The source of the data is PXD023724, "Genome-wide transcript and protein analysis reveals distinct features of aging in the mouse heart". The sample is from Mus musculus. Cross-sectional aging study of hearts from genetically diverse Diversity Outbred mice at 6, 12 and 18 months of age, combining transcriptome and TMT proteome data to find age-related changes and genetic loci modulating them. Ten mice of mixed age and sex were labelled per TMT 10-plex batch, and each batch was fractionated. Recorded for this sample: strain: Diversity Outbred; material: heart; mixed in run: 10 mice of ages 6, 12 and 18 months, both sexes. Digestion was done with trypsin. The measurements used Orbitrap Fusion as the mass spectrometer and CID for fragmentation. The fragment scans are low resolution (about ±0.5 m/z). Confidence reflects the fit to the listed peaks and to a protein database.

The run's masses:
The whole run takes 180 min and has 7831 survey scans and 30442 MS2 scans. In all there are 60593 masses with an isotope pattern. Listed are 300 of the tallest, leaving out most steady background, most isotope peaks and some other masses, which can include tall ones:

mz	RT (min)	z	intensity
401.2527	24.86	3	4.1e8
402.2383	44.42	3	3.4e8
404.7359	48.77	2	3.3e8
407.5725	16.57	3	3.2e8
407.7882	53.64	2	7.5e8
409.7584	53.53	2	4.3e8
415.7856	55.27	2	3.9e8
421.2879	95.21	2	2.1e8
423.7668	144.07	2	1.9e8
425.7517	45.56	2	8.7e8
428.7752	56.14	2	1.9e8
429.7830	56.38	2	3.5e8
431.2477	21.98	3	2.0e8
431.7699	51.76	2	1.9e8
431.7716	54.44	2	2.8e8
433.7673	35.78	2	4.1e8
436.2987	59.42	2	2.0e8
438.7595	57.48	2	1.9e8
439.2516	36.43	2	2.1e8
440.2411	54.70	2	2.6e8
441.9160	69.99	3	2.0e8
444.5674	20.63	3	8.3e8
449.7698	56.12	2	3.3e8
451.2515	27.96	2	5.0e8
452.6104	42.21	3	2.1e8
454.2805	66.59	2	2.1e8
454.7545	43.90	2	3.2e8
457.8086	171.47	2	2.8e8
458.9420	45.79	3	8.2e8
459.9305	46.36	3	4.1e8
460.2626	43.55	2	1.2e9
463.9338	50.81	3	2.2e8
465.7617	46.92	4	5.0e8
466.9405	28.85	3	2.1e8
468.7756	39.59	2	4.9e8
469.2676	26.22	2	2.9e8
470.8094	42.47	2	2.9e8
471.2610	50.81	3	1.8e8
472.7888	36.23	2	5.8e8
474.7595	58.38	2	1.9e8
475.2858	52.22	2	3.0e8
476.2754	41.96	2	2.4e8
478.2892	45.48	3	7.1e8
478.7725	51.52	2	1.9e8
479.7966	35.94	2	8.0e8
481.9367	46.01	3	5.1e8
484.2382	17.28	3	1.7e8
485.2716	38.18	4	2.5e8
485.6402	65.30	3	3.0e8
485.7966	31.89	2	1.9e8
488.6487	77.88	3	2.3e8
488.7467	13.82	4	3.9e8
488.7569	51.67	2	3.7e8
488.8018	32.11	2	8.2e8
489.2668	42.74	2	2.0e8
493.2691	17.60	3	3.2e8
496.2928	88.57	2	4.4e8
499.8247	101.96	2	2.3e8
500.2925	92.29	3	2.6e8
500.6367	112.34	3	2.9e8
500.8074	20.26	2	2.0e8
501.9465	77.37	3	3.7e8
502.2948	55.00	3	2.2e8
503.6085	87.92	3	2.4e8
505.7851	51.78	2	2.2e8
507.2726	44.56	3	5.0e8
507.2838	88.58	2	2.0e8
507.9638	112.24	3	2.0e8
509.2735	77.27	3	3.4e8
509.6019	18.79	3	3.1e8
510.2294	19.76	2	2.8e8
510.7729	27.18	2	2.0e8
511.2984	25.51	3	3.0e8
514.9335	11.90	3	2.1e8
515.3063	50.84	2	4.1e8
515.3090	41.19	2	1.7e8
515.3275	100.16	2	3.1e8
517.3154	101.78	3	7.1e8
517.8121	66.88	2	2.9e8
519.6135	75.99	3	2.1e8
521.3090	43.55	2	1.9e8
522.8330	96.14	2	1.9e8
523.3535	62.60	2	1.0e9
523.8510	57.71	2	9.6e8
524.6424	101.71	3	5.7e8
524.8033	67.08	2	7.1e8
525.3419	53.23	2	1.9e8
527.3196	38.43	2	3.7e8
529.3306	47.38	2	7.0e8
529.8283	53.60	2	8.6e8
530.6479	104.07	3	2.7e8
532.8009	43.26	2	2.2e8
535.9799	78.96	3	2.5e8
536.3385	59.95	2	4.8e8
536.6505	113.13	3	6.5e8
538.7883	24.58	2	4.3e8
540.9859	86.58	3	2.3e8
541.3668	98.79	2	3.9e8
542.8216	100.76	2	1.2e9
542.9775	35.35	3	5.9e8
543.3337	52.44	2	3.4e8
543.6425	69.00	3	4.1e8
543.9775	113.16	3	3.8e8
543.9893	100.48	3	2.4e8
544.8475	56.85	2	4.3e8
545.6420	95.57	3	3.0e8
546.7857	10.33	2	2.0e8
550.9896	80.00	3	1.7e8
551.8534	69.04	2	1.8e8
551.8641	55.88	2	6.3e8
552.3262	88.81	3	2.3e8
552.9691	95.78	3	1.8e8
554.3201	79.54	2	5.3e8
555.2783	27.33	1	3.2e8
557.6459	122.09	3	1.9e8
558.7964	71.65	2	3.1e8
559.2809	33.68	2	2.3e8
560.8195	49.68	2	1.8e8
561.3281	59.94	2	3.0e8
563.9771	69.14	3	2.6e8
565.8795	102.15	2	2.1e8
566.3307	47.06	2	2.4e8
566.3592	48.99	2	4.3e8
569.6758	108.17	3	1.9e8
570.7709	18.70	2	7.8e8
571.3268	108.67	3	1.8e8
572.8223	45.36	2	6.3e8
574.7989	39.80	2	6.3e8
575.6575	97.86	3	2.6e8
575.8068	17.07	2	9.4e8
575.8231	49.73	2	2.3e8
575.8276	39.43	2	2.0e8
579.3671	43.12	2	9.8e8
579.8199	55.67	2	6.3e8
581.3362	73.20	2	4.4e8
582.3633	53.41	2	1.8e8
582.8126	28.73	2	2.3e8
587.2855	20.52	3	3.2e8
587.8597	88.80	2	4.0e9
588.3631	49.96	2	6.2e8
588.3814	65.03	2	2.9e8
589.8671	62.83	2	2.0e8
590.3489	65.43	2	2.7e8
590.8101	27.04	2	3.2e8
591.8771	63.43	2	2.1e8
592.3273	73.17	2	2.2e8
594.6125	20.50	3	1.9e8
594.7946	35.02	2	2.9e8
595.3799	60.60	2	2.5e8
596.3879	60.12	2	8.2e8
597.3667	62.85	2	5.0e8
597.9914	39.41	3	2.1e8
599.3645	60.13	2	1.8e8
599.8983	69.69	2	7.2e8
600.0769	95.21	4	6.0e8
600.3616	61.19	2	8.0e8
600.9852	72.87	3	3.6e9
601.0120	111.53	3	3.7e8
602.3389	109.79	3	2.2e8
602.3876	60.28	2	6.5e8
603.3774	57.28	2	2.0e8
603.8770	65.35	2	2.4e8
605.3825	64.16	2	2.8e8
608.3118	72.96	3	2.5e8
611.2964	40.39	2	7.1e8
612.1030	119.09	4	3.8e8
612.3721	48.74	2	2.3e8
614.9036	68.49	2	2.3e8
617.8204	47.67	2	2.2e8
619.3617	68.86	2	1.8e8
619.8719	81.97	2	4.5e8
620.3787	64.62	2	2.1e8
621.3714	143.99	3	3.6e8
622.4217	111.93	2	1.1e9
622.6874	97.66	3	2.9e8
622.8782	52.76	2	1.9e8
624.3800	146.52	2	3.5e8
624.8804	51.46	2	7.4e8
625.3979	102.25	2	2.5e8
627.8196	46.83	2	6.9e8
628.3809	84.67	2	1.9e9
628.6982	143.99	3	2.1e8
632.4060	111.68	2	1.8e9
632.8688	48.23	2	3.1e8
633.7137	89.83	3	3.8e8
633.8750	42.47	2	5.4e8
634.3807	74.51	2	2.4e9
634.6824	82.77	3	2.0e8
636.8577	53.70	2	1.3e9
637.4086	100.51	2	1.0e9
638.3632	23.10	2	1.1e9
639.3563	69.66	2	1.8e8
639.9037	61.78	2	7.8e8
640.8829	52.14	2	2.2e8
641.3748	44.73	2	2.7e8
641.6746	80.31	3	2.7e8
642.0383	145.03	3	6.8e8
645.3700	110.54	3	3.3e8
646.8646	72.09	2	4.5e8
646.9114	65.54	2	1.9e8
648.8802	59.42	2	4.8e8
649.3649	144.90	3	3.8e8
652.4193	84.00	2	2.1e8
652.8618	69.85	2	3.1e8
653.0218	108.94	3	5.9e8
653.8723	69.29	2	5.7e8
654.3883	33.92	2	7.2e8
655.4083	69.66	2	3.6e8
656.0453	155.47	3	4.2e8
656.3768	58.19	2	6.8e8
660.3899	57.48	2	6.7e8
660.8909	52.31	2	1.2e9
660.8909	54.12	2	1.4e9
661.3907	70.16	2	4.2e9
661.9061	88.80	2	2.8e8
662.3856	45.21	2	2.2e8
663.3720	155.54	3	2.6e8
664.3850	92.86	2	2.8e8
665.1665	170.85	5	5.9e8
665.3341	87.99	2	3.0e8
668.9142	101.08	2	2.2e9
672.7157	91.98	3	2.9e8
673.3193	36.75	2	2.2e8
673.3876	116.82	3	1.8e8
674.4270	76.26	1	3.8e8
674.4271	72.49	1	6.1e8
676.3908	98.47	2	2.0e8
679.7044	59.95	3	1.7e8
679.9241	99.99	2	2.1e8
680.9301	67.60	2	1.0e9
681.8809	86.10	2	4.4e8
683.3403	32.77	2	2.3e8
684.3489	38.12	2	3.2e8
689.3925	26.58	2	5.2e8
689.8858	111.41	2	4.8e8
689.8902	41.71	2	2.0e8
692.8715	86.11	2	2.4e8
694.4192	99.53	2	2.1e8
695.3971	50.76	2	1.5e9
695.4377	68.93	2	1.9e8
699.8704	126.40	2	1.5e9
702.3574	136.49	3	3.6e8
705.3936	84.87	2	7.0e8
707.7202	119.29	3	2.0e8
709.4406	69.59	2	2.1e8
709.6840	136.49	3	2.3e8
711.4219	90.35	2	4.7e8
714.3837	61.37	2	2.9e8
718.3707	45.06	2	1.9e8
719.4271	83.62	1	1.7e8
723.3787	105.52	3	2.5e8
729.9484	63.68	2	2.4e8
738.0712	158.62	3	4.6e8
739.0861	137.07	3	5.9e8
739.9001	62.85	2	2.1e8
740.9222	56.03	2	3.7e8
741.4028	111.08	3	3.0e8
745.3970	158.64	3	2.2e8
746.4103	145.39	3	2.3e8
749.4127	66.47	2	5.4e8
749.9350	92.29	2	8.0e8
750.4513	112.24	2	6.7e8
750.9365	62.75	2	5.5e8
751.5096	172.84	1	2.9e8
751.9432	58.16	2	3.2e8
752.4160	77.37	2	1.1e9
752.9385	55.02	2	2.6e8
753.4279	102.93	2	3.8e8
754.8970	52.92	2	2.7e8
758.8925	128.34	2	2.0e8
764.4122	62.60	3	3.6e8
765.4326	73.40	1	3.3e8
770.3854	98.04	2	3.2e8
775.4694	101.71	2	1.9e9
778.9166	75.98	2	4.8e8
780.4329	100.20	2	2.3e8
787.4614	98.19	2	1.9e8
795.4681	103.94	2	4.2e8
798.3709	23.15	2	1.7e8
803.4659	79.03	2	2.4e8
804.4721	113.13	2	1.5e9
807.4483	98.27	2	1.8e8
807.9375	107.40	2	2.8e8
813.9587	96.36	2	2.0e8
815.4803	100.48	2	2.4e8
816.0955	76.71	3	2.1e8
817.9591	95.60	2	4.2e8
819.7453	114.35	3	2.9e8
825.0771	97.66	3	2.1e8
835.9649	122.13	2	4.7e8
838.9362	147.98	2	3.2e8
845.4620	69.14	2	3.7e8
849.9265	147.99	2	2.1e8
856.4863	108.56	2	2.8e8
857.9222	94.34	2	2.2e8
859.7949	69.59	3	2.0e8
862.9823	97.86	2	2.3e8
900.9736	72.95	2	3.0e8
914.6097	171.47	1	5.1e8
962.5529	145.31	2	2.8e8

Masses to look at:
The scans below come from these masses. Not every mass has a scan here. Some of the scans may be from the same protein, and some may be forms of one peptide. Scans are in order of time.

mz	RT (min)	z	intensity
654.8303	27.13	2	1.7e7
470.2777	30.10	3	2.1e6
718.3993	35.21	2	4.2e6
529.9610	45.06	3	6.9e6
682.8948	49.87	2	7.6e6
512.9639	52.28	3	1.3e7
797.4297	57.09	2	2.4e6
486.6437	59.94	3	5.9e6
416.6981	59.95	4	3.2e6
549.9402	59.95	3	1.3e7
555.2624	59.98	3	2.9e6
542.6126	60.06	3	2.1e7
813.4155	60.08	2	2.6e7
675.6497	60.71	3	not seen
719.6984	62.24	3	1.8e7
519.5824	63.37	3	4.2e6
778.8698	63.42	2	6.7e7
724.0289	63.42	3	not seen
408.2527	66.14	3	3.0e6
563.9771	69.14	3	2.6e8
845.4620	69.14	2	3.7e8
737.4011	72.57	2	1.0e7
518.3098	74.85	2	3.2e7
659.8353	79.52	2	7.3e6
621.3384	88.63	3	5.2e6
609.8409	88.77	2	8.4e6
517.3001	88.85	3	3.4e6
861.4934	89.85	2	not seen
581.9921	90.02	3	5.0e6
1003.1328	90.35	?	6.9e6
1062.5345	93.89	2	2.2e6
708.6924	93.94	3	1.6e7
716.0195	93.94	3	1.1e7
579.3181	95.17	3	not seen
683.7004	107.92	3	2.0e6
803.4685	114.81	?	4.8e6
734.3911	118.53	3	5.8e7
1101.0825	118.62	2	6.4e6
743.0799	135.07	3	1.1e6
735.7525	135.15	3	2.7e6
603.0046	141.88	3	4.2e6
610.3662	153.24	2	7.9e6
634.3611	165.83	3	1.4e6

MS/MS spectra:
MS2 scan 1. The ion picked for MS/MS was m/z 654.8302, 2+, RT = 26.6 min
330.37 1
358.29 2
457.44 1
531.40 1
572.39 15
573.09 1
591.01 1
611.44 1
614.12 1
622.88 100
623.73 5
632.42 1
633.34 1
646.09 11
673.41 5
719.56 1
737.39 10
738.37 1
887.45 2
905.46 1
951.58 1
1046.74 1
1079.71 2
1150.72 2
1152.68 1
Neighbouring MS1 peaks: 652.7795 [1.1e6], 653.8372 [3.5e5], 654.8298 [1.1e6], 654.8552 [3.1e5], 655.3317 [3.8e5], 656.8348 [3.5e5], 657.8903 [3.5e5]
ID: (+229.16)-QVDM(+15.99)WQTR (confidence 99%)
Source protein: Transmembrane protein 65 (Tmem65, Q4VAE3)
Explained peaks:
358.29	b1
572.39	b3
646.09	parent-H2O++
737.39	y5
738.37	y5 isotope
887.45	b5-H2O
905.46	b5

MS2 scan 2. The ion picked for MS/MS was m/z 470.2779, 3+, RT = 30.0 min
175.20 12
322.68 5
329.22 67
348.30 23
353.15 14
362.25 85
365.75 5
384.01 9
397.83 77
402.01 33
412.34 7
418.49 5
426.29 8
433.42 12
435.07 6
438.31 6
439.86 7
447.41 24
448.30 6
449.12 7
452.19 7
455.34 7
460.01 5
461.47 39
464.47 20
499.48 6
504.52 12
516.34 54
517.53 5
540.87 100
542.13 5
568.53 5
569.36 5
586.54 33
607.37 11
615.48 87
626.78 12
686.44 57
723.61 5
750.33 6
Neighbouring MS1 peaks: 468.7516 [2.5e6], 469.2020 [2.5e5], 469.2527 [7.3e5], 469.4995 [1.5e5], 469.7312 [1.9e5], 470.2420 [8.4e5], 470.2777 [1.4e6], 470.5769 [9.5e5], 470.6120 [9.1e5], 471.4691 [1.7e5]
ID: (+229.16)-VIGSHAVNGVAR (confidence 99%)
Source protein: Glycogen phosphorylase, brain form (Pygb, Q8CI94)
Explained peaks:
175.20	y1
329.22	b1
362.25	b5++
397.83	b6++
402.01	y4
412.34	y8++
438.31	b7-H2O++
464.47	parent-H2O+++
499.48	b3
504.52	b8++
516.34	y5
517.53	y5 isotope
540.87	y11++
568.53	b4-H2O
586.54	b4
615.48	y6
686.44	y7
723.61	b5

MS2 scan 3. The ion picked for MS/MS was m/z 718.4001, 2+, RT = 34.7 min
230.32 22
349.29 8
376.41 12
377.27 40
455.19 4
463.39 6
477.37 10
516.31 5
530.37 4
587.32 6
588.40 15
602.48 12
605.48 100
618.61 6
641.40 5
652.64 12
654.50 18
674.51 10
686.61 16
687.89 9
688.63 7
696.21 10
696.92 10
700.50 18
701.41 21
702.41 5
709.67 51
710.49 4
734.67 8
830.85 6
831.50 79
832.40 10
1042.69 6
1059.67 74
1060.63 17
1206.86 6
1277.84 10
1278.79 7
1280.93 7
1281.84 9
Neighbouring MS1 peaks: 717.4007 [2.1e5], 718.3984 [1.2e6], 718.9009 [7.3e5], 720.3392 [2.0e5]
ID: (+229.16)-FPNQN(+0.98)QTK(+229.16) (confidence 80%); (+229.16)-FPN(+0.98)QNQTK(+229.16) (confidence 10%); (+229.16)-FPNQ(+0.98)NQTK(+229.16) (confidence 5%)
The peaks do not settle the modification site.
Source protein: Cytochrome c oxidase subunit 6B1 (Cox6b1, P56391)
Explained peaks (best match):
349.29	a1
376.41	y1
377.27	b1
477.37	y2
530.37	y7++
587.32	y3-H2O
588.40	b3
605.48	y3
709.67	parent-H2O++
831.50	b5
832.40	b5 isotope
1059.67	y7
1060.63	b7

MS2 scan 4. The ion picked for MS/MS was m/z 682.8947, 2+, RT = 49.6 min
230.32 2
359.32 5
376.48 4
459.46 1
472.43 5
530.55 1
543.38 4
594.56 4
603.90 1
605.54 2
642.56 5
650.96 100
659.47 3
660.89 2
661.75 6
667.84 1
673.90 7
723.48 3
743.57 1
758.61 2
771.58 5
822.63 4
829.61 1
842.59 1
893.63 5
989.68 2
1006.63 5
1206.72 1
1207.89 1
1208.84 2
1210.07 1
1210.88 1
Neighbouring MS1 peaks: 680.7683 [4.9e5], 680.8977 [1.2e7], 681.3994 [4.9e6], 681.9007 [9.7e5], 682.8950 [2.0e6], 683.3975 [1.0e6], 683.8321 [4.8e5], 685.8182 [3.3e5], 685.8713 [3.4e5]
ID: (+229.16)-ELAVEAM(+15.99)K(+229.16) (confidence 99%)
Source protein: Filamin-binding LIM protein 1 (Fblim1, Q71FD7)
Explained peaks:
359.32	b1
376.48	y1
472.43	b2
543.38	b3
594.56	y3
642.56	b4
673.90	parent-H2O++
723.48	y4
771.58	b5
822.63	y5
842.59	b6
893.63	y6
1006.63	y7

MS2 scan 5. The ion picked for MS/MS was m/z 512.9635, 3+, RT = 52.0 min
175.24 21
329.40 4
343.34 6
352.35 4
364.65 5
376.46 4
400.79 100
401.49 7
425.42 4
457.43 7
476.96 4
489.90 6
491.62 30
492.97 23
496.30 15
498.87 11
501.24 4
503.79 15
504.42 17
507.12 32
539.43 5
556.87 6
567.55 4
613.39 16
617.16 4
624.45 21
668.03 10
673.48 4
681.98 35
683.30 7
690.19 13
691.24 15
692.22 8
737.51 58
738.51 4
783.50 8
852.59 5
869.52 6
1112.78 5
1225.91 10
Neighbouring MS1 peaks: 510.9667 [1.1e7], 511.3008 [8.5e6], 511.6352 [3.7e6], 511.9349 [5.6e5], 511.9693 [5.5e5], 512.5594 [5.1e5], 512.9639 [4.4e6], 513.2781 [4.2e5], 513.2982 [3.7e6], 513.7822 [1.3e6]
ID: (+229.16)-GRLEDLGAALHR (confidence 99%)
Source protein: ADP-ribosylhydrolase like 1 (Adprhl1, A0A0N4SVK8)
Explained peaks:
175.24	y1
343.34	b4++
400.79	b5++
457.43	b6++
476.96	b7-H2O++
491.62	y9++
496.30	y4
507.12	parent-H2O+++
556.87	b9++
567.55	y5
613.39	b10++
617.16	y11-H2O++
624.45	y6
681.98	b11++
737.51	y7
738.51	y7 isotope
783.50	b5-NH3
852.59	y8
1112.78	b9
1225.91	b10

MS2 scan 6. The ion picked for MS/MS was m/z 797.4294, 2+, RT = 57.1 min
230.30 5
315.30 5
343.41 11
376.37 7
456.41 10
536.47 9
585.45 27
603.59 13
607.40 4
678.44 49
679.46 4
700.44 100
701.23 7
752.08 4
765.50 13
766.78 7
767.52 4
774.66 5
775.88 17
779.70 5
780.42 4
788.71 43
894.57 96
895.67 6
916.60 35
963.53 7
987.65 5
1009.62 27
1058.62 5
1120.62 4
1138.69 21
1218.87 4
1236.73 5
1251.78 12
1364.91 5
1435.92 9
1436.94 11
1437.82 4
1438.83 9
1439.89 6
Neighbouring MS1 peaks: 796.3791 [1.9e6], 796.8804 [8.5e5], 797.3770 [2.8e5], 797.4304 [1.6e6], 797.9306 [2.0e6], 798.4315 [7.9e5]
ID: (+229.16)-LIEN(+0.98)TDAAC(+57.02)K(+229.16) (confidence 99%)
Source protein: Glutathione S-transferase kappa 1 (Gstk1, Q9DCM2)
Explained peaks:
315.30	a1
343.41	b1
376.37	y1
456.41	b2
536.47	y2
585.45	b3
607.40	y3
678.44	y4
679.46	y4 isotope
700.44	b4
788.71	parent-H2O++
894.57	y6
895.67	y6 isotope
916.60	b6
987.65	b7
1009.62	y7
1058.62	b8
1120.62	y8-H2O
1138.69	y8
1218.87	b9
1251.78	y9

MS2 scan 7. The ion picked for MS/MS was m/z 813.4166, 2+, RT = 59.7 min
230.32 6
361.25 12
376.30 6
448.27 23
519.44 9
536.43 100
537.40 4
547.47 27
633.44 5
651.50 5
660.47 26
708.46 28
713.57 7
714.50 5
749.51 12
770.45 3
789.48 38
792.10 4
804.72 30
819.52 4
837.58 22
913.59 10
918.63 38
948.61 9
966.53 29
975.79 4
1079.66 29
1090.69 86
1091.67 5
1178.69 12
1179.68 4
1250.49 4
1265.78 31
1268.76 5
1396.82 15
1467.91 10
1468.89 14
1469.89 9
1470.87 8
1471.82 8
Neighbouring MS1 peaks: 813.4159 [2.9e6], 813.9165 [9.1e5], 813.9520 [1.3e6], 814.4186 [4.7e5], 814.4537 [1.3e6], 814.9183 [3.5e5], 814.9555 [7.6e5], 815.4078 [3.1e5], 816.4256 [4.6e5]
ID: (+229.16)-MSVIEEGDC(+57.02)K(+229.16) (confidence 99%)
Source protein: Glycogen phosphorylase, brain form (Pygb, Q8CI94)
Explained peaks:
361.25	b1
376.30	y1
448.27	b2
519.44	a3
536.43	y2
537.40	y2 isotope
547.47	b3
651.50	y3
660.47	b4
708.46	y4
789.48	b5
804.72	parent-H2O++
819.52	y5-H2O
837.58	y5
918.63	b6
948.61	y6-H2O
966.53	y6
975.79	b7
1079.66	y7
1090.69	b8
1091.67	b8 isotope
1178.69	y8
1179.68	y8 isotope
1265.78	y9

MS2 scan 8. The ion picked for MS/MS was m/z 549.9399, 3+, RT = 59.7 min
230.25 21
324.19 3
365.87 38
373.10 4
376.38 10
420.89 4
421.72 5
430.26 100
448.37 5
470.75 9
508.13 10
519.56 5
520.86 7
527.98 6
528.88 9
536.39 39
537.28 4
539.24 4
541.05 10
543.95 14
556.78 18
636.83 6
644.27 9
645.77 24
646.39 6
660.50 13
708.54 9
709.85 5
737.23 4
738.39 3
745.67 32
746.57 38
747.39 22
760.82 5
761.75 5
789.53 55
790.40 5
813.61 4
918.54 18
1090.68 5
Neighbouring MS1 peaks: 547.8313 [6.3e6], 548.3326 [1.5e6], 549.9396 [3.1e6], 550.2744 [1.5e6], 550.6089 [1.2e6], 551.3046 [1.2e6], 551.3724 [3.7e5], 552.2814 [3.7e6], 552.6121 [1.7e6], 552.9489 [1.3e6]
Against scan 7, this peptide measures about 21.98 Da heavier. Recurring here: scan 7's b2, b4, b5, y1, y2 and y4.
ID: (+229.16)-MSVIEEGDC(+57.02)K(+229.16), carrying a sodium ion in place of a proton (+21.982 Da) at an undetermined site (confidence 90%)
Source protein: Glycogen phosphorylase, brain form (Pygb, Q8CI94)
Explained peaks:
376.38	y1
430.26	y5++
448.37	b2
470.75	b6++
536.39	y2
537.28	y2 isotope
543.95	parent-H2O+++
556.78	b8++
636.83	b9++
644.27	y9++
660.50	b4
708.54	y4
789.53	b5
790.40	b5 isotope

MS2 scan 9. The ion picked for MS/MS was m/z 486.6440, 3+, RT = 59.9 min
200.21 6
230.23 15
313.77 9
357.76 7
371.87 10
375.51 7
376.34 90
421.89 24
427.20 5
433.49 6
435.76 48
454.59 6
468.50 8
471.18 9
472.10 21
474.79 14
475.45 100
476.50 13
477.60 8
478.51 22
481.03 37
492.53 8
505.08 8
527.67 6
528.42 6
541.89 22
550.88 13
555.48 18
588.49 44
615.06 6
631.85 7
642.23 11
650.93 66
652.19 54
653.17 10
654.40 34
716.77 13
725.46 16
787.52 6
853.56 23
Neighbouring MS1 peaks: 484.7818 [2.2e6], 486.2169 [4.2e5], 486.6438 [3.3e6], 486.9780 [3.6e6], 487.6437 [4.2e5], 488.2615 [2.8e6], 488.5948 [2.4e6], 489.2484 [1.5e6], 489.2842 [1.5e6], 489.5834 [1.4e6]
ID: (+229.16)-QIRDQVLK(+229.16) (confidence 98%)
Source protein: Olfactory receptor (Olfr69, Q9WVD7)
Explained peaks:
371.87	b4++
376.34	y1
435.76	b5++
471.18	b2
481.03	parent-H2O+++
541.89	b7++ or y7-H2O++
550.88	y7++
588.49	y3
716.77	y4

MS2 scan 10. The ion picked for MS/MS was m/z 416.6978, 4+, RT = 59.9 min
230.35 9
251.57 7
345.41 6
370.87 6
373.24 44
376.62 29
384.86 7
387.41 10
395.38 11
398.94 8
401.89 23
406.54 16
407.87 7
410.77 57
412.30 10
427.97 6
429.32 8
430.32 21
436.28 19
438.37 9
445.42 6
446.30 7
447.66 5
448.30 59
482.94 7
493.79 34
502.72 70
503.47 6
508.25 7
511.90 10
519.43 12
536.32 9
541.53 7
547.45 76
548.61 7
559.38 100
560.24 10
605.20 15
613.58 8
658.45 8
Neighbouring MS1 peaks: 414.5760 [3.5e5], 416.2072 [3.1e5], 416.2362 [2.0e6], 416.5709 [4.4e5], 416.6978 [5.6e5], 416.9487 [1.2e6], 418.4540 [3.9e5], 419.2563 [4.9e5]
Against scan 7, this peptide measures about 37.94 Da heavier. The peaks in common include that scan's b2, b3 and y2.
ID: (+229.16)-MSVIEEGDC(+57.02)K(+229.16) plus a calcium ion in place of two protons (+37.947 Da), site not determined (confidence 90%)
Source protein: Glycogen phosphorylase, brain form (Pygb, Q8CI94)
Explained peaks:
345.41	y3++
395.38	b5++
412.30	parent-H2O++++
430.32	b2-H2O
438.37	y5++
448.30	b2
502.72	y6++
519.43	a3 or y2-NH3
536.32	y2
547.45	b3
548.61	b3 isotope
559.38	y7++

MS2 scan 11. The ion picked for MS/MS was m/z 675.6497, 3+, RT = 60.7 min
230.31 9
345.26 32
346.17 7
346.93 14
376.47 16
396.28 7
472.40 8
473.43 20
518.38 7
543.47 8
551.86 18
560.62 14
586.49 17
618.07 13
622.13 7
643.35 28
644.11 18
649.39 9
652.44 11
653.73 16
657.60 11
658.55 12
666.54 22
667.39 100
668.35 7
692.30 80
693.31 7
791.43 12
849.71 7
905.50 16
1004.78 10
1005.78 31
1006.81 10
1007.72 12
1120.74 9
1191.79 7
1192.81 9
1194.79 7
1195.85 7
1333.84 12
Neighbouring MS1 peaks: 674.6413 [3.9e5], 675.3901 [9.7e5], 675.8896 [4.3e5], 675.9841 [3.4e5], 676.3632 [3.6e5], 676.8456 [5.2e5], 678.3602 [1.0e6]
ID: (+229.16)-EALC(+57.02)GC(+57.02)SLNVPTM(+15.99)DGR (confidence 90%)
Source protein: DnaJ homolog subfamily B member 4 (Dnajb4, Q9D832)
Explained peaks:
346.93	y6++ or y3
396.28	y7++
543.47	b3
551.86	b8-H2O++
618.07	b9++
658.55	b10-H2O++
667.39	b10++
692.30	y6
693.31	y6 isotope
791.43	y7
905.50	y8
1007.72	b7
1120.74	b8
1333.84	b10

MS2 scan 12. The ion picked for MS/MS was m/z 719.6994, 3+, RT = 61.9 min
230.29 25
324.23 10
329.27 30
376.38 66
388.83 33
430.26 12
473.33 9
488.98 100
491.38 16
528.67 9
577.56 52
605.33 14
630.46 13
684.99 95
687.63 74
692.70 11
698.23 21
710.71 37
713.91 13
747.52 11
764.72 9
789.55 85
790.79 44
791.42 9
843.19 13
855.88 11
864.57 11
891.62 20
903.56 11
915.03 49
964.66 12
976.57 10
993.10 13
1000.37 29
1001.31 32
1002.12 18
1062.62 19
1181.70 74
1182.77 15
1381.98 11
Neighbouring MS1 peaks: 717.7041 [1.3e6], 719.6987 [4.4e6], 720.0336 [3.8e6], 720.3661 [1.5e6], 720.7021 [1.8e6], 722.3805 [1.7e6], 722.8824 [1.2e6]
ID: (+229.16)-VTFPDNYDAEERDK(+229.16) (confidence 99%)
Source protein: ADP-ribosylhydrolase like 1 (Adprhl1, A0A0N4SVK8)
Explained peaks:
324.23	y3++
329.27	b1
376.38	y1
388.83	y4++
430.26	b2
473.33	y2-H2O
488.98	y6++
491.38	y2
577.56	b3
630.46	y3-NH3
684.99	y9++
713.91	parent-H2O+++
789.55	b5
864.57	y12++
891.62	b13++
903.56	b6
915.03	y13++
976.57	y6
1181.70	b8
1182.77	b8 isotope

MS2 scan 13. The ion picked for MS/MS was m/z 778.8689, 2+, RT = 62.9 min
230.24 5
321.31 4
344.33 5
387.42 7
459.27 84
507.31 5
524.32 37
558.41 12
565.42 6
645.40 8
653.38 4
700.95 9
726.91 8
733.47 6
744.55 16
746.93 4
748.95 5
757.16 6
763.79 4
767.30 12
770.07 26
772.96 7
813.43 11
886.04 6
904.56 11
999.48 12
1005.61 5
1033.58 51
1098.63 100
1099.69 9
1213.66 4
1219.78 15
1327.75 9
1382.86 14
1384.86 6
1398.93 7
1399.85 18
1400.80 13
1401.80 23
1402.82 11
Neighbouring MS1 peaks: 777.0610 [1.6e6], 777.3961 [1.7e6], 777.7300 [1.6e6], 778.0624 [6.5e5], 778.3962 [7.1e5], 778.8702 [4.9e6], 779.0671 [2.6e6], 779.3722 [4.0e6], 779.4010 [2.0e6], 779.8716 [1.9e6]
ID: (+229.16)-GGDVSVC(+57.02)EWYR (confidence 99%)
Source protein: Cytochrome c oxidase subunit 6B1 (Cox6b1, P56391)
Explained peaks:
321.31	y2-NH3
344.33	b2
459.27	b3
507.31	y3-NH3
524.32	y3
558.41	b4
645.40	b5
653.38	y4
744.55	b6
770.07	parent-H2O++
813.43	y5
904.56	b7
999.48	y7
1005.61	a8
1033.58	b8
1098.63	y8
1099.69	y8 isotope
1213.66	y9
1219.78	b9
1382.86	b10

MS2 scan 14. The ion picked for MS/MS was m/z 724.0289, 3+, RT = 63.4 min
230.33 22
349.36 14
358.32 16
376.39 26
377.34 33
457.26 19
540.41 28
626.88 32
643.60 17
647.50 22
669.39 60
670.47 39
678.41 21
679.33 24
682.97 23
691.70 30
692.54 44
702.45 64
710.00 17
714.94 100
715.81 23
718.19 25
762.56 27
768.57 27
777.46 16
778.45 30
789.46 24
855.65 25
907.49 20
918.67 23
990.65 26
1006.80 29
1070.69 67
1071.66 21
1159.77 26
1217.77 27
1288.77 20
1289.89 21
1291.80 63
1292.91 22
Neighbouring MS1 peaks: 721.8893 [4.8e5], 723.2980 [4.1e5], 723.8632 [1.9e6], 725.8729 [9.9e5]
ID: (+229.16)-TETVEEPLEEDEAAK(+229.16) with a sodium ion in place of a proton (+21.982 Da) (unlocalised) (confidence 90%)
Source protein: Endoplasmin (Hsp90b1, P08113)
Explained peaks:
358.32	y1-H2O
376.39	y1
457.26	y6++
626.88	y9++
647.50	y4
691.70	y10++
718.19	parent-H2O+++
762.56	y5
789.46	b5
918.67	b6

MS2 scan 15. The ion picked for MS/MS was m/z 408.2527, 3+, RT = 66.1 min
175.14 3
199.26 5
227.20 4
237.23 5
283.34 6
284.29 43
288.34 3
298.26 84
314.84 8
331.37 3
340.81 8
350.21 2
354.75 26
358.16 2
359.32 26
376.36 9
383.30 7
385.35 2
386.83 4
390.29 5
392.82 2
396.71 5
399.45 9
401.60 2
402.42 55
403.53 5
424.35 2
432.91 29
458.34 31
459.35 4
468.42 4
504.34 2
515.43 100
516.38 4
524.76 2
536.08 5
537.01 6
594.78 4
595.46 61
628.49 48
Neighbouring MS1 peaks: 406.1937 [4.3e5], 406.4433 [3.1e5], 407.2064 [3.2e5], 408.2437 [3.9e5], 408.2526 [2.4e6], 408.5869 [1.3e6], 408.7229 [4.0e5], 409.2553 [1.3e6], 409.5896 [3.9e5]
ID: (+229.16)-EVHILNLR (confidence 99%)
Source protein: Transforming growth factor beta receptor type 3 (Tgfbr3, O88393)
Explained peaks:
175.14	y1
288.34	y2
298.26	b3++
314.84	y5++
331.37	a1
354.75	b4++
359.32	b1
383.30	y6++
385.35	y3-NH3
432.91	y7++
458.34	b2
468.42	b6++
515.43	y4
516.38	y4 isotope
595.46	b3
628.49	y5

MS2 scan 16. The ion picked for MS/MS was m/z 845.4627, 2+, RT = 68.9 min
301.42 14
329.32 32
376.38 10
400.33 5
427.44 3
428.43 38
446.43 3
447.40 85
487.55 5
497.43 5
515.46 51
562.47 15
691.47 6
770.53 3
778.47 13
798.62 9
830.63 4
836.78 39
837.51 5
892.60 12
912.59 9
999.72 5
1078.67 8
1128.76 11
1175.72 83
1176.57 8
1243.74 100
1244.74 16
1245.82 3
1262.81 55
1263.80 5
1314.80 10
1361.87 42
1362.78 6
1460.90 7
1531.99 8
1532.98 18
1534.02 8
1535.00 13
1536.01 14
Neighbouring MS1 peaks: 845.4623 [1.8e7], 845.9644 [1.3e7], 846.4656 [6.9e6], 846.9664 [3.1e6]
ID: (+229.16)-VVSPWNSEDAK(+229.16) (confidence 99%)
Source protein: Pyruvate dehydrogenase E1 component subunit beta, mitochondrial (Pdhb, Q9D051)
Explained peaks:
301.42	a1
329.32	b1
376.38	y1
400.33	a2
428.43	b2
447.40	y2
487.55	a3
497.43	b3-H2O
515.46	b3
562.47	y3
691.47	y4
770.53	a5
778.47	y5
798.62	b5
836.78	parent-H2O++
892.60	y6
912.59	b6
999.72	b7
1078.67	y7
1128.76	b8
1175.72	y8
1176.57	y8 isotope
1243.74	b9
1262.81	y9
1263.80	y9 isotope
1314.80	b10
1361.87	y10
1362.78	y10 isotope

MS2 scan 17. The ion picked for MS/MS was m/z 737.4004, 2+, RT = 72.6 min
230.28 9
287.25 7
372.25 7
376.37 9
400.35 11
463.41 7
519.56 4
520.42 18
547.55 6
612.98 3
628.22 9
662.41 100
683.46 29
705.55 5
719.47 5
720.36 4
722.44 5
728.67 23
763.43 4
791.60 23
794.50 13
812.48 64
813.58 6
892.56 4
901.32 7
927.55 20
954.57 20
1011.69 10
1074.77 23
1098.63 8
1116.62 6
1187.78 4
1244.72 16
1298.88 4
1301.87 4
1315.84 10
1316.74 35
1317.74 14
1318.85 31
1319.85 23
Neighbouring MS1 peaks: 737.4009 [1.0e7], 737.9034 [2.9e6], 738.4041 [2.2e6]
ID: (+229.16)-GLFDEYGSK(+229.16) (confidence 99%)
Source protein: Endoplasmin (Hsp90b1, P08113)
Explained peaks:
287.25	b1
372.25	a2
376.37	y1
400.35	b2
463.41	y2
519.56	a3
520.42	y3
547.55	b3
662.41	b4
683.46	y4
728.67	parent-H2O++
763.43	a5
791.60	b5
794.50	y5-H2O
812.48	y5
813.58	y5 isotope
927.55	y6
954.57	b6
1011.69	b7
1074.77	y7
1098.63	b8
1187.78	y8

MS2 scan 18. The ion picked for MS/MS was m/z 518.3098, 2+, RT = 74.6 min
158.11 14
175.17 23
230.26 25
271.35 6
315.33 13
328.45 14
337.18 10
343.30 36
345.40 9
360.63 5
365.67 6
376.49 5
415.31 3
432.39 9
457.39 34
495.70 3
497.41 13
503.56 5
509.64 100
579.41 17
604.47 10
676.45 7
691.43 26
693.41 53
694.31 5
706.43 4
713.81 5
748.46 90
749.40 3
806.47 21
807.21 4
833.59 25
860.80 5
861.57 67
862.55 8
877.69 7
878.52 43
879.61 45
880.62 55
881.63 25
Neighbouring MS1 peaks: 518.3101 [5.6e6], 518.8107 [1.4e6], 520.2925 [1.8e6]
ID: (+229.16)-LNFSGLR (confidence 99%)
Source protein: Carbonyl reductase [NADPH] 2 (Cbr2, P08074)
Explained peaks:
158.11	y1-NH3
175.17	y1
271.35	y2-NH3
315.33	a1
343.30	b1
345.40	y3
415.31	y4-NH3
432.39	y4
457.39	b2
509.64	parent-H2O++
579.41	y5
604.47	b3
676.45	y6-NH3
691.43	b4
693.41	y6
694.31	y6 isotope
748.46	b5
749.40	b5 isotope
833.59	a6
861.57	b6
862.55	b6 isotope

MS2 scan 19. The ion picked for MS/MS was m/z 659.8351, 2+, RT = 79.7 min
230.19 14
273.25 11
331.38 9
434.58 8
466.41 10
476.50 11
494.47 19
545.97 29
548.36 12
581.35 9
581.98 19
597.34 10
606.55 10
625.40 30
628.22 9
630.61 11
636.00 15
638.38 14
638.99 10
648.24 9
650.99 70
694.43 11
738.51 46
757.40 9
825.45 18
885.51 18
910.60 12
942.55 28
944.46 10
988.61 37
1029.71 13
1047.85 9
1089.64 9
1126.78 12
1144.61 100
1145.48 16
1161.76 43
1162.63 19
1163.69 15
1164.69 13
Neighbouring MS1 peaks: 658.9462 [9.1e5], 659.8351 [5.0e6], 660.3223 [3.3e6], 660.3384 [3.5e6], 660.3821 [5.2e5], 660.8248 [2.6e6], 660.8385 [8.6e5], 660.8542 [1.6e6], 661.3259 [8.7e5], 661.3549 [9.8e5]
ID: (+229.16)-TYMLFGSDR (confidence 99%)
Source protein: Glutathione S-transferase kappa 1 (Gstk1, Q9DCM2)
Explained peaks:
273.25	y2-NH3
331.38	b1
466.41	a2
494.47	b2
581.35	y5
597.34	a3
625.40	b3
650.99	parent-H2O++
694.43	y6
738.51	b4
825.45	y7
885.51	b5
942.55	b6
988.61	y8
1029.71	b7
1144.61	b8
1145.48	b8 isotope

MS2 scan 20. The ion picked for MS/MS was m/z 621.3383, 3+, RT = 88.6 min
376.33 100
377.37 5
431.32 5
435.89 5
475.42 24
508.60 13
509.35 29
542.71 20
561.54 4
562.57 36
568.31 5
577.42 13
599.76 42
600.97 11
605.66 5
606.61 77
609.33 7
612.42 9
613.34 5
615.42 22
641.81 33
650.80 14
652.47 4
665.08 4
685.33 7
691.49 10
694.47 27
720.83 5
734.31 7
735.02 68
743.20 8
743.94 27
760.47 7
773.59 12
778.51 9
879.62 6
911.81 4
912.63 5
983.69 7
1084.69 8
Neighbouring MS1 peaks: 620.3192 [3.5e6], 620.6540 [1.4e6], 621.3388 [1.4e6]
ID: (+229.16)-WDQNPLTSESVK(+229.16) (confidence 99%)
Source protein: Phosphopentomutase (Pgm2, Q7TSV4)
Explained peaks:
376.33	y1
377.37	y1 isotope
431.32	y6-H2O++
475.42	y2
542.71	b7++
562.57	y3
577.42	b8-H2O++
615.42	parent-H2O+++
641.81	b9-H2O++
650.80	b9++
691.49	y4
694.47	b10++
735.02	b11-H2O++
743.94	b11++
760.47	y5-H2O
773.59	b4
778.51	y5
879.62	y6
983.69	b6
1084.69	b7

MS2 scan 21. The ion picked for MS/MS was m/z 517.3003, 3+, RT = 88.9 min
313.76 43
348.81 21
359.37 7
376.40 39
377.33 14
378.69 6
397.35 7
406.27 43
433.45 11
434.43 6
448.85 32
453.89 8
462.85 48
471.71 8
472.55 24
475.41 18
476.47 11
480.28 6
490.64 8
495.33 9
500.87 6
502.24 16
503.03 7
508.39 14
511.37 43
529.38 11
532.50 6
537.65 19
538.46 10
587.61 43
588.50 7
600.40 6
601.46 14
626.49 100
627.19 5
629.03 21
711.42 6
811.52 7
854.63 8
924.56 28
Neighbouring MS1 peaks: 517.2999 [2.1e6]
ID: (+229.16)-LHTDDLPGILAR (confidence 99%)
Source protein: Protoheme IX farnesyltransferase, mitochondrial (Cox10, Q8CFY5)
Explained peaks:
313.76	y6++
348.81	b4++
359.37	y3
406.27	b5++
453.89	b6-H2O++
462.85	b6++
472.55	y4
480.28	b2
502.24	b7-H2O++
529.38	y5
587.61	b9-H2O++
626.49	y6
811.52	b5
854.63	y8
924.56	b6

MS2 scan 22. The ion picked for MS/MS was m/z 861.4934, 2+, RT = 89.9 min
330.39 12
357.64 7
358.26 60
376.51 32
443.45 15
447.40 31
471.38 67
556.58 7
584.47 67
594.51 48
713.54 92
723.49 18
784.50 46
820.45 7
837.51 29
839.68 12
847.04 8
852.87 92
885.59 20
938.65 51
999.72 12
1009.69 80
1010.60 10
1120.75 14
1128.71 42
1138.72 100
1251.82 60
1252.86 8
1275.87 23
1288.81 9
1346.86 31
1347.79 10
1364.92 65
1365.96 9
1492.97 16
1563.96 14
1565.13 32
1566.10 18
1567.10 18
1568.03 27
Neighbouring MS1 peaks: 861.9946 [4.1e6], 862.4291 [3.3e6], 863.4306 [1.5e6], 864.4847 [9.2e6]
ID: (+229.16)-QLIEATNEFAK(+229.16) (confidence 99%)
Source protein: Coiled-coil domain-containing protein 90B, mitochondrial (Ccdc90b, Q8C3X2)
Explained peaks:
330.39	a1
358.26	b1
376.51	y1
443.45	a2
447.40	y2
471.38	b2
556.58	a3
584.47	b3
594.51	y3
713.54	b4
723.49	y4
784.50	b5
820.45	y5-NH3
837.51	y5
852.87	parent-H2O++
885.59	b6
938.65	y6
999.72	b7
1009.69	y7
1010.60	y7 isotope
1120.75	y8-H2O
1128.71	b8
1138.72	y8
1251.82	y9
1252.86	y9 isotope
1275.87	b9
1346.86	b10
1364.92	y10
1365.96	y10 isotope

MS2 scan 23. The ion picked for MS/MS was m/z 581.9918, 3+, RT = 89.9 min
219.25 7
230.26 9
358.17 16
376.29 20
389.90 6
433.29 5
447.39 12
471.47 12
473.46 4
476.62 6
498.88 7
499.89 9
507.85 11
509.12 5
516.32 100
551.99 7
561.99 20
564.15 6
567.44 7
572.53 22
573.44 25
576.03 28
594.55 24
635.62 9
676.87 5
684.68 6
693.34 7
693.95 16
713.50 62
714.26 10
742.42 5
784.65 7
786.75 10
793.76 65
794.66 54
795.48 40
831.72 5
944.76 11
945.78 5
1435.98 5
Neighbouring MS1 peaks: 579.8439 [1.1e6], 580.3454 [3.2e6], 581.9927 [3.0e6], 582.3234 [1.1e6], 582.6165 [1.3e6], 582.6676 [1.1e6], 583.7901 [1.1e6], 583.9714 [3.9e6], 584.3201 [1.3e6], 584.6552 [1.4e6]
Against scan 22, this peptide measures about 21.98 Da heavier. The peaks in common include scan 22's b1, b2, b4, b5, y1, y2 and y3.
ID: (+229.16)-QLIEATNEFAK(+229.16) with a sodium ion in place of a proton (+21.982 Da); the site is not settled (confidence 90%)
Source protein: Coiled-coil domain-containing protein 90B, mitochondrial (Ccdc90b, Q8C3X2)
Explained peaks:
358.17	b1
376.29	y1
447.39	y2
471.47	b2
516.32	y7++
576.03	b8++
594.55	y3
693.95	y10++
713.50	b4
784.65	b5

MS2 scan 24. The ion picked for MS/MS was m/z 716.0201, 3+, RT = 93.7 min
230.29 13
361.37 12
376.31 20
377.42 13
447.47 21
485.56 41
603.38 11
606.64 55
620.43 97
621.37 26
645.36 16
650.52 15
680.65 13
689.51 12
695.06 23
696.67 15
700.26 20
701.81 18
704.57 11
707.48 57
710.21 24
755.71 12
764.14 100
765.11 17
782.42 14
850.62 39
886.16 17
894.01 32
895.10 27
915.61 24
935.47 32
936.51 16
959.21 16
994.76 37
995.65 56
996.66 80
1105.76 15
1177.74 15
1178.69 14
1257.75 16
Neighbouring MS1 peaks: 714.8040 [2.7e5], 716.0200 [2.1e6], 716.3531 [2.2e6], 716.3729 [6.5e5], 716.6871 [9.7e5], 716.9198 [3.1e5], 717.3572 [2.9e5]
ID: (+229.16)-MSGDWELEVNGTEAK(+229.16) + a sodium ion in place of a proton (+21.982 Da) (site open) (confidence 40%)
Source protein: Complement component 1 Q subcomponent-binding protein, mitochondrial (C1qbp, Q8R5L1), if the peptide is right
Explained peaks:
361.37	b1
376.31	y1
447.47	y2
485.56	y7++
606.64	y9++
620.43	b4
621.37	b4 isotope
710.21	parent-H2O+++
764.14	y11++
886.16	b14++
935.47	b6
936.51	b6 isotope
1177.74	b8
1178.69	b8 isotope

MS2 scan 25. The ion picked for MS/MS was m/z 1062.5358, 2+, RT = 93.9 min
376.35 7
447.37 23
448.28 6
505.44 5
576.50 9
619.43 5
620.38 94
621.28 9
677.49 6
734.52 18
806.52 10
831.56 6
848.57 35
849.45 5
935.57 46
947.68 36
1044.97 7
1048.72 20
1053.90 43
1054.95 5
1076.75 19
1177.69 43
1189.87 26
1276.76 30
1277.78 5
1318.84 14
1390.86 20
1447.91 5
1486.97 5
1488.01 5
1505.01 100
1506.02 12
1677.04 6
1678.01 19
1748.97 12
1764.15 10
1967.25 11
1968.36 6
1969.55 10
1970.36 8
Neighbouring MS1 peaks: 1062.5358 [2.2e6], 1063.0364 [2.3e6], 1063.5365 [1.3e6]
ID: (+229.16)-MSGDWELEVNGTEAK(+229.16) (confidence 99%)
Source protein: Complement component 1 Q subcomponent-binding protein, mitochondrial (C1qbp, Q8R5L1)
Explained peaks:
376.35	y1
447.37	y2
505.44	b3
576.50	y3
620.38	b4
621.28	b4 isotope
677.49	y4
734.52	y5
806.52	b5
831.56	y6-NH3
848.57	y6
849.45	y6 isotope
935.57	b6
947.68	y7
1048.72	b7
1053.90	parent-H2O++
1076.75	y8
1177.69	b8
1189.87	y9
1276.76	b9
1277.78	b9 isotope
1318.84	y10
1390.86	b10
1447.91	b11
1486.97	y11-H2O
1488.01	y11-H2O isotope
1505.01	y11
1506.02	y11 isotope
1677.04	y13
1678.01	b13
1748.97	b14
1764.15	y14

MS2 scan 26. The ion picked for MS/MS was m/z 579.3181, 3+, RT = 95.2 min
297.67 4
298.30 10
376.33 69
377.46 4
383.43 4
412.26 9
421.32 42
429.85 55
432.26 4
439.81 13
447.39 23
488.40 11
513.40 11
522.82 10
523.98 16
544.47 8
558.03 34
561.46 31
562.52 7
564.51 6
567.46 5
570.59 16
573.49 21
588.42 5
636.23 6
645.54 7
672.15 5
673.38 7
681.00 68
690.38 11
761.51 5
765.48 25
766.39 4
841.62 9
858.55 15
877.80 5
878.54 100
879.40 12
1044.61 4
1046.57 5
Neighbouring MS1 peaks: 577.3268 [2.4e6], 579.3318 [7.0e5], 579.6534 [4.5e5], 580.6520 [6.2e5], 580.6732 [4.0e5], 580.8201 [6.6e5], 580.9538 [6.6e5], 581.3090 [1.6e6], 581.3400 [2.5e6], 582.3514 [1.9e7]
ID: (+229.16)-C(+57.02)VFELPAENAK(+229.16) (confidence 99%)
Source protein: Vesicle-associated membrane protein-associated protein B (Vapb, Q9QY76)
Explained peaks:
376.33	y1
377.46	y1 isotope
429.85	y6++
439.81	b5++
447.39	y2
488.40	b6++
523.98	b7++
544.47	y3-NH3
561.46	y3
562.52	y3 isotope
573.49	parent-H2O+++
588.42	b8++
645.54	b9++
681.00	b10++
690.38	y4
761.51	y5
765.48	b4
766.39	b4 isotope
858.55	y6
878.54	b5
879.40	b5 isotope
1046.57	b7

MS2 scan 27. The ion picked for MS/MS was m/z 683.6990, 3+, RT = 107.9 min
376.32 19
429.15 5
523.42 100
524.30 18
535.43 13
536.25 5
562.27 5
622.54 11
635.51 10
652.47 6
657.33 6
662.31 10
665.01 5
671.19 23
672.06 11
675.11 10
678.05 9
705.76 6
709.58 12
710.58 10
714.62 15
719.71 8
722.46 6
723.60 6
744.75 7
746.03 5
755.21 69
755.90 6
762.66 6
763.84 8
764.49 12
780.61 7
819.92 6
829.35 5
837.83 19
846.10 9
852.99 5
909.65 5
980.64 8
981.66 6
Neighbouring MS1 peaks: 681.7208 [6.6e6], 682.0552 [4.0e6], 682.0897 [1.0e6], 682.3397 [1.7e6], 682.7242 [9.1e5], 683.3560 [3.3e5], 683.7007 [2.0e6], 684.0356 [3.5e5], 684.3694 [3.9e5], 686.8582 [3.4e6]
ID: TIRPMDIEAIEASVM(+15.99)K(+229.16) (confidence 70%)
Source protein: Pyruvate dehydrogenase E1 component subunit beta, mitochondrial (Pdhb, Q9D051), if the peptide is right
Explained peaks:
376.32	y1
523.42	y2
524.30	y2 isotope
622.54	y3
635.51	b11++
671.19	b12++
678.05	parent-H2O+++
709.58	y4
714.62	b13++ or b6
755.21	b14-H2O++
762.66	y5-H2O
780.61	y5
837.83	b15++
909.65	y6

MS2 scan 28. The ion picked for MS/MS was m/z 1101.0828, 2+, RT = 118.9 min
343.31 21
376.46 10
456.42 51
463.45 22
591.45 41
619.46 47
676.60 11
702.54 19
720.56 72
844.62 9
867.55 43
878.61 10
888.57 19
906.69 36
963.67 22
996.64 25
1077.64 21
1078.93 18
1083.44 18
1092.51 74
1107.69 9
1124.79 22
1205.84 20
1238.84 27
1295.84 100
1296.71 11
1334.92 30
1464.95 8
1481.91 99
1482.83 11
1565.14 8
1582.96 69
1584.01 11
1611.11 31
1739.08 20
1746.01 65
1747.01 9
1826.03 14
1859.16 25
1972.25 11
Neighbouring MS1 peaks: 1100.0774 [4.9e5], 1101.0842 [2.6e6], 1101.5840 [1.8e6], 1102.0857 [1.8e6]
ID: (+229.16)-LIYTWGNQEFEQSK(+229.16) (confidence 99%)
Source protein: Cytochrome b-c1 complex subunit 8 (Uqcrq, Q9CQ69)
Explained peaks:
343.31	b1
376.46	y1
456.42	b2
463.45	y2
591.45	y3
619.46	b3
702.54	b4-H2O or y4-H2O
720.56	y4 or b4
867.55	y5
878.61	a5
888.57	b5-H2O
906.69	b5
963.67	b6
996.64	y6
1077.64	b7
1092.51	parent-H2O++
1107.69	y7-NH3
1124.79	y7
1205.84	b8
1238.84	y8
1295.84	y9
1296.71	y9 isotope
1334.92	b9
1464.95	b10-NH3 or y10-NH3
1481.91	y10
1482.83	y10 isotope
1565.14	y11-H2O
1582.96	y11
1584.01	y11 isotope
1611.11	b11
1739.08	b12
1746.01	y12
1747.01	y12 isotope
1826.03	b13
1859.16	y13

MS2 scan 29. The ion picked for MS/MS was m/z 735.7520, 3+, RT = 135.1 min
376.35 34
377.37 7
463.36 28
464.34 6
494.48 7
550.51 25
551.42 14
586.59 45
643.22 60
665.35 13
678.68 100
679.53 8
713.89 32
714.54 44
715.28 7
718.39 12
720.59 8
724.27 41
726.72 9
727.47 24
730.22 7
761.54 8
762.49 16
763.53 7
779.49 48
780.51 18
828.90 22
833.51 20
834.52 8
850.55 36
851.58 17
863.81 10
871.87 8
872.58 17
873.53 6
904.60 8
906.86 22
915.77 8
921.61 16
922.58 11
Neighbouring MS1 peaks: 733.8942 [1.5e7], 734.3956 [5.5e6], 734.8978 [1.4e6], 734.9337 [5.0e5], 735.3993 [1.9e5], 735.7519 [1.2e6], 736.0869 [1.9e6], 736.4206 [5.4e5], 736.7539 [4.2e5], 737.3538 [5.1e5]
ID: (+229.16)-STTAVNLALALAANDSSK(+229.16) (confidence 90%)
Source protein: Iron-sulfur cluster transfer protein NUBPL (Nubpl, Q9CWD8)
Explained peaks:
376.35	y1
377.37	y1 isotope
463.36	y2
464.34	y2 isotope
550.51	y3
586.59	b10++
643.22	b11++
665.35	y4
678.68	b12++
713.89	b13++
761.54	y5-H2O
779.49	y5
780.51	y5 isotope
828.90	b15++
833.51	y6-NH3
834.52	y6-NH3 isotope
850.55	y6
851.58	y6 isotope
904.60	y7-NH3
915.77	b17++
921.61	y7
922.58	y7 isotope

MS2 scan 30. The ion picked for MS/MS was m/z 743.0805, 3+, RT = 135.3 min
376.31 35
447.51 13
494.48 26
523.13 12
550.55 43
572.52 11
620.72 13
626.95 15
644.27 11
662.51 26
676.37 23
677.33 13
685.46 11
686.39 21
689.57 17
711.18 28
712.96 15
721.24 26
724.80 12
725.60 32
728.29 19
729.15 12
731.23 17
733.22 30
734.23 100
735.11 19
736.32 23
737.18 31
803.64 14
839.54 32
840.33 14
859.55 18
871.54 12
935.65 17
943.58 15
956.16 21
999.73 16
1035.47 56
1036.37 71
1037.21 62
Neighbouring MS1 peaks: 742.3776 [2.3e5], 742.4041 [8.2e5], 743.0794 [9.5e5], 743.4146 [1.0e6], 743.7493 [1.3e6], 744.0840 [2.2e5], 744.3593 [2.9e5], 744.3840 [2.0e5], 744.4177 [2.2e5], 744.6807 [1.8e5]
ID: (+229.16)-STTAVNLALALAANDSSK(+229.16) and a sodium ion in place of a proton (+21.982 Da), position not fixed by the fragments (confidence 40%); (+229.16)-DREVGIPPEQSLETAK(+229.16) (confidence 5%)
The evidence is split between these peptides.
Source protein: Iron-sulfur cluster transfer protein NUBPL (Nubpl, Q9CWD8), if the peptide is right
Explained peaks (best match):
376.31	y1
550.55	y3
572.52	b4-H2O
689.57	b5
712.96	y12++
737.18	parent-H2O+++
803.64	b6
839.54	b15++
943.58	y7
956.16	y17++

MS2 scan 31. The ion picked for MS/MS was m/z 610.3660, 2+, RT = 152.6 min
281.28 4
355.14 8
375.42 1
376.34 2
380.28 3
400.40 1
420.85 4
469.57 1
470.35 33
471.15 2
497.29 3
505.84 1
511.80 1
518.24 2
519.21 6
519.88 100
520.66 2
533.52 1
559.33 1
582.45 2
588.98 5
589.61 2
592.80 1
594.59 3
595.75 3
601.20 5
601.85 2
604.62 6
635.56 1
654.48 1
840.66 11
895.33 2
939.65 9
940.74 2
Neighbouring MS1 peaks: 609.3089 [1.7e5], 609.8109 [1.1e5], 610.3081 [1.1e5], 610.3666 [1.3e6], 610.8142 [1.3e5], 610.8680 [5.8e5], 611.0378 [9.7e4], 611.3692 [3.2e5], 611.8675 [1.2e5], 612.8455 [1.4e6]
ID: (+229.16)-VAPPFVVVY (confidence 85%)
Source protein: Cytochrome b-c1 complex subunit 8 (Uqcrq, Q9CQ69)
Explained peaks:
281.28	y2
380.28	y3
497.29	b3
594.59	b4
840.66	b6
939.65	b7
940.74	b7 isotope

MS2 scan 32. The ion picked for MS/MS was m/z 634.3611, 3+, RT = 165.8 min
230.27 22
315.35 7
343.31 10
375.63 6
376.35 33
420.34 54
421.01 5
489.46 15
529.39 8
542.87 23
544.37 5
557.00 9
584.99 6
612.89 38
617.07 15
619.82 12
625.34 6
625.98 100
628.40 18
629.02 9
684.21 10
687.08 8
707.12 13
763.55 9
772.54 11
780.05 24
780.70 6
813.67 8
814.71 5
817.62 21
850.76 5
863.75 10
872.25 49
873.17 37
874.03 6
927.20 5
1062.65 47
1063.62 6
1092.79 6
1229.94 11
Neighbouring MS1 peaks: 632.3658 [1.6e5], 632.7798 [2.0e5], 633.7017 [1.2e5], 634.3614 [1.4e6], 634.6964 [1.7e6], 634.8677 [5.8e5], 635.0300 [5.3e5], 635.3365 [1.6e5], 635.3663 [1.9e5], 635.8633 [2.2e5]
ID: (+229.16)-IGEGFLTDLSQLK(+229.16) and a sodium ion in place of a proton (+21.982 Da), position not fixed by the fragments (confidence 90%)
Source protein: Glycogen phosphorylase, brain form (Pygb, Q8CI94)
Explained peaks:
315.35	a1
343.31	b1
376.35	y1
489.46	y2
529.39	b3
542.87	b8++
584.99	y8++
628.40	parent-H2O+++
687.08	y10++
707.12	b11++
763.55	b12++
780.05	y12++
817.62	y5

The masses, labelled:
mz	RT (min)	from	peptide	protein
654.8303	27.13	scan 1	(+229.16)-QVDM(+15.99)WQTR	Tmem65
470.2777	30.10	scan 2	(+229.16)-VIGSHAVNGVAR	Pygb
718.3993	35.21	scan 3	(+229.16)-FPNQN(+0.98)QTK(+229.16) (site uncertain)	Cox6b1
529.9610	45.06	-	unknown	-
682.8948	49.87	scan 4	(+229.16)-ELAVEAM(+15.99)K(+229.16)	Fblim1
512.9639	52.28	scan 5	(+229.16)-GRLEDLGAALHR	Adprhl1
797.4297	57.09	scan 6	(+229.16)-LIEN(+0.98)TDAAC(+57.02)K(+229.16)	Gstk1
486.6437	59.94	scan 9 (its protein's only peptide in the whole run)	(+229.16)-QIRDQVLK(+229.16)	Olfr69 (rests on one peptide)
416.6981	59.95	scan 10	(+229.16)-MSVIEEGDC(+57.02)K(+229.16) with a calcium ion in place of two protons (+37.947 Da); the site is not settled	Pygb
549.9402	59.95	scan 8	(+229.16)-MSVIEEGDC(+57.02)K(+229.16), carrying a sodium ion in place of a proton (+21.982 Da) at an undetermined site	Pygb
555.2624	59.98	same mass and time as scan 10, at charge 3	(+229.16)-MSVIEEGDC(+57.02)K(+229.16) with a calcium ion in place of two protons (+37.947 Da); the site is not settled	Pygb
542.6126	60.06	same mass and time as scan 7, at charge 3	(+229.16)-MSVIEEGDC(+57.02)K(+229.16)	Pygb
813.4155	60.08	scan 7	(+229.16)-MSVIEEGDC(+57.02)K(+229.16)	Pygb
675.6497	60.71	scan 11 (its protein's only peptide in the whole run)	(+229.16)-EALC(+57.02)GC(+57.02)SLNVPTM(+15.99)DGR	Dnajb4 (rests on one peptide)
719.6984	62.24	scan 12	(+229.16)-VTFPDNYDAEERDK(+229.16)	Adprhl1
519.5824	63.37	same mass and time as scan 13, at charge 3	(+229.16)-GGDVSVC(+57.02)EWYR	Cox6b1
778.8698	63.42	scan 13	(+229.16)-GGDVSVC(+57.02)EWYR	Cox6b1
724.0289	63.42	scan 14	(+229.16)-TETVEEPLEEDEAAK(+229.16) plus a sodium ion in place of a proton (+21.982 Da), site not determined	Hsp90b1
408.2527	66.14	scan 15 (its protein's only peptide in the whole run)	(+229.16)-EVHILNLR	Tgfbr3 (rests on one peptide)
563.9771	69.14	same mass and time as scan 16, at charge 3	(+229.16)-VVSPWNSEDAK(+229.16)	Pdhb
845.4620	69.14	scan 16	(+229.16)-VVSPWNSEDAK(+229.16)	Pdhb
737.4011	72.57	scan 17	(+229.16)-GLFDEYGSK(+229.16)	Hsp90b1
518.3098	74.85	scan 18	(+229.16)-LNFSGLR	Cbr2
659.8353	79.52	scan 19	(+229.16)-TYMLFGSDR	Gstk1
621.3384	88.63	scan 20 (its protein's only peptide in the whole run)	(+229.16)-WDQNPLTSESVK(+229.16)	Pgm2 (rests on one peptide)
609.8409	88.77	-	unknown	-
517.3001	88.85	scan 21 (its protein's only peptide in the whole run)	(+229.16)-LHTDDLPGILAR	Cox10 (rests on one peptide)
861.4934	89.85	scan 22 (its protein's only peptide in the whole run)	(+229.16)-QLIEATNEFAK(+229.16)	Ccdc90b (rests on one peptide)
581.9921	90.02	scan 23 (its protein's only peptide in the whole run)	(+229.16)-QLIEATNEFAK(+229.16) + a sodium ion in place of a proton (+21.982 Da) (site open)	Ccdc90b (rests on one peptide)
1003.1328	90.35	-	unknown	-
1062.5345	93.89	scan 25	(+229.16)-MSGDWELEVNGTEAK(+229.16)	C1qbp
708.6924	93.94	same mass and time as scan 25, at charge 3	(+229.16)-MSGDWELEVNGTEAK(+229.16)	C1qbp
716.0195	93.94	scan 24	(+229.16)-MSGDWELEVNGTEAK(+229.16) with a sodium ion in place of a proton (+21.982 Da) (unlocalised) (only a guess)	C1qbp, if the peptide is right
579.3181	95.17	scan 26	(+229.16)-C(+57.02)VFELPAENAK(+229.16)	Vapb
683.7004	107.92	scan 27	TIRPMDIEAIEASVM(+15.99)K(+229.16) (uncertain)	Pdhb, if the peptide is right
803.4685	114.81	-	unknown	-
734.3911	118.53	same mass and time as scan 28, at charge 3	(+229.16)-LIYTWGNQEFEQSK(+229.16)	Uqcrq
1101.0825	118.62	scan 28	(+229.16)-LIYTWGNQEFEQSK(+229.16)	Uqcrq
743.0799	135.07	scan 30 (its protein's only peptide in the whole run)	(+229.16)-STTAVNLALALAANDSSK(+229.16), carrying a sodium ion in place of a proton (+21.982 Da) at an undetermined site (only a guess)	Nubpl, if the peptide is right (rests on one peptide)
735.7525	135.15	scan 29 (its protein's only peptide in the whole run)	(+229.16)-STTAVNLALALAANDSSK(+229.16)	Nubpl (rests on one peptide)
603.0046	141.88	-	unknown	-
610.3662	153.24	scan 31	(+229.16)-VAPPFVVVY	Uqcrq
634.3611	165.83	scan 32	(+229.16)-IGEGFLTDLSQLK(+229.16), carrying a sodium ion in place of a proton (+21.982 Da) at an undetermined site	Pygb

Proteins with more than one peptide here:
- Scans 2, 7, 8, 10 and 32: 3 peptides of Glycogen phosphorylase, brain form (Pygb, Q8CI94). These scans cover residues 429-438, 447-458 and 508-520 of its 843 residues.
- Scans 3 and 13: 2 peptides of Cytochrome c oxidase subunit 6B1 (Cox6b1, P56391). These scans cover residues 21-28 and 48-58 of its 86 residues.
- Scans 5 and 12: 2 peptides of ADP-ribosylhydrolase like 1 (Adprhl1, A0A0N4SVK8). These scans cover residues 244-257 and 336-347 of its 1697 residues.
- Scans 6 and 19: 2 peptides of Glutathione S-transferase kappa 1 (Gstk1, Q9DCM2). These scans cover residues 168-177 and 194-202 of its 226 residues.
- Scans 14 and 17: 2 peptides of Endoplasmin (Hsp90b1, P08113). These scans cover residues 286-300 and 396-404 of its 802 residues.
- Scans 28 and 31: 2 peptides of Cytochrome b-c1 complex subunit 8 (Uqcrq, Q9CQ69). These scans cover residues 49-71 of its 82 residues.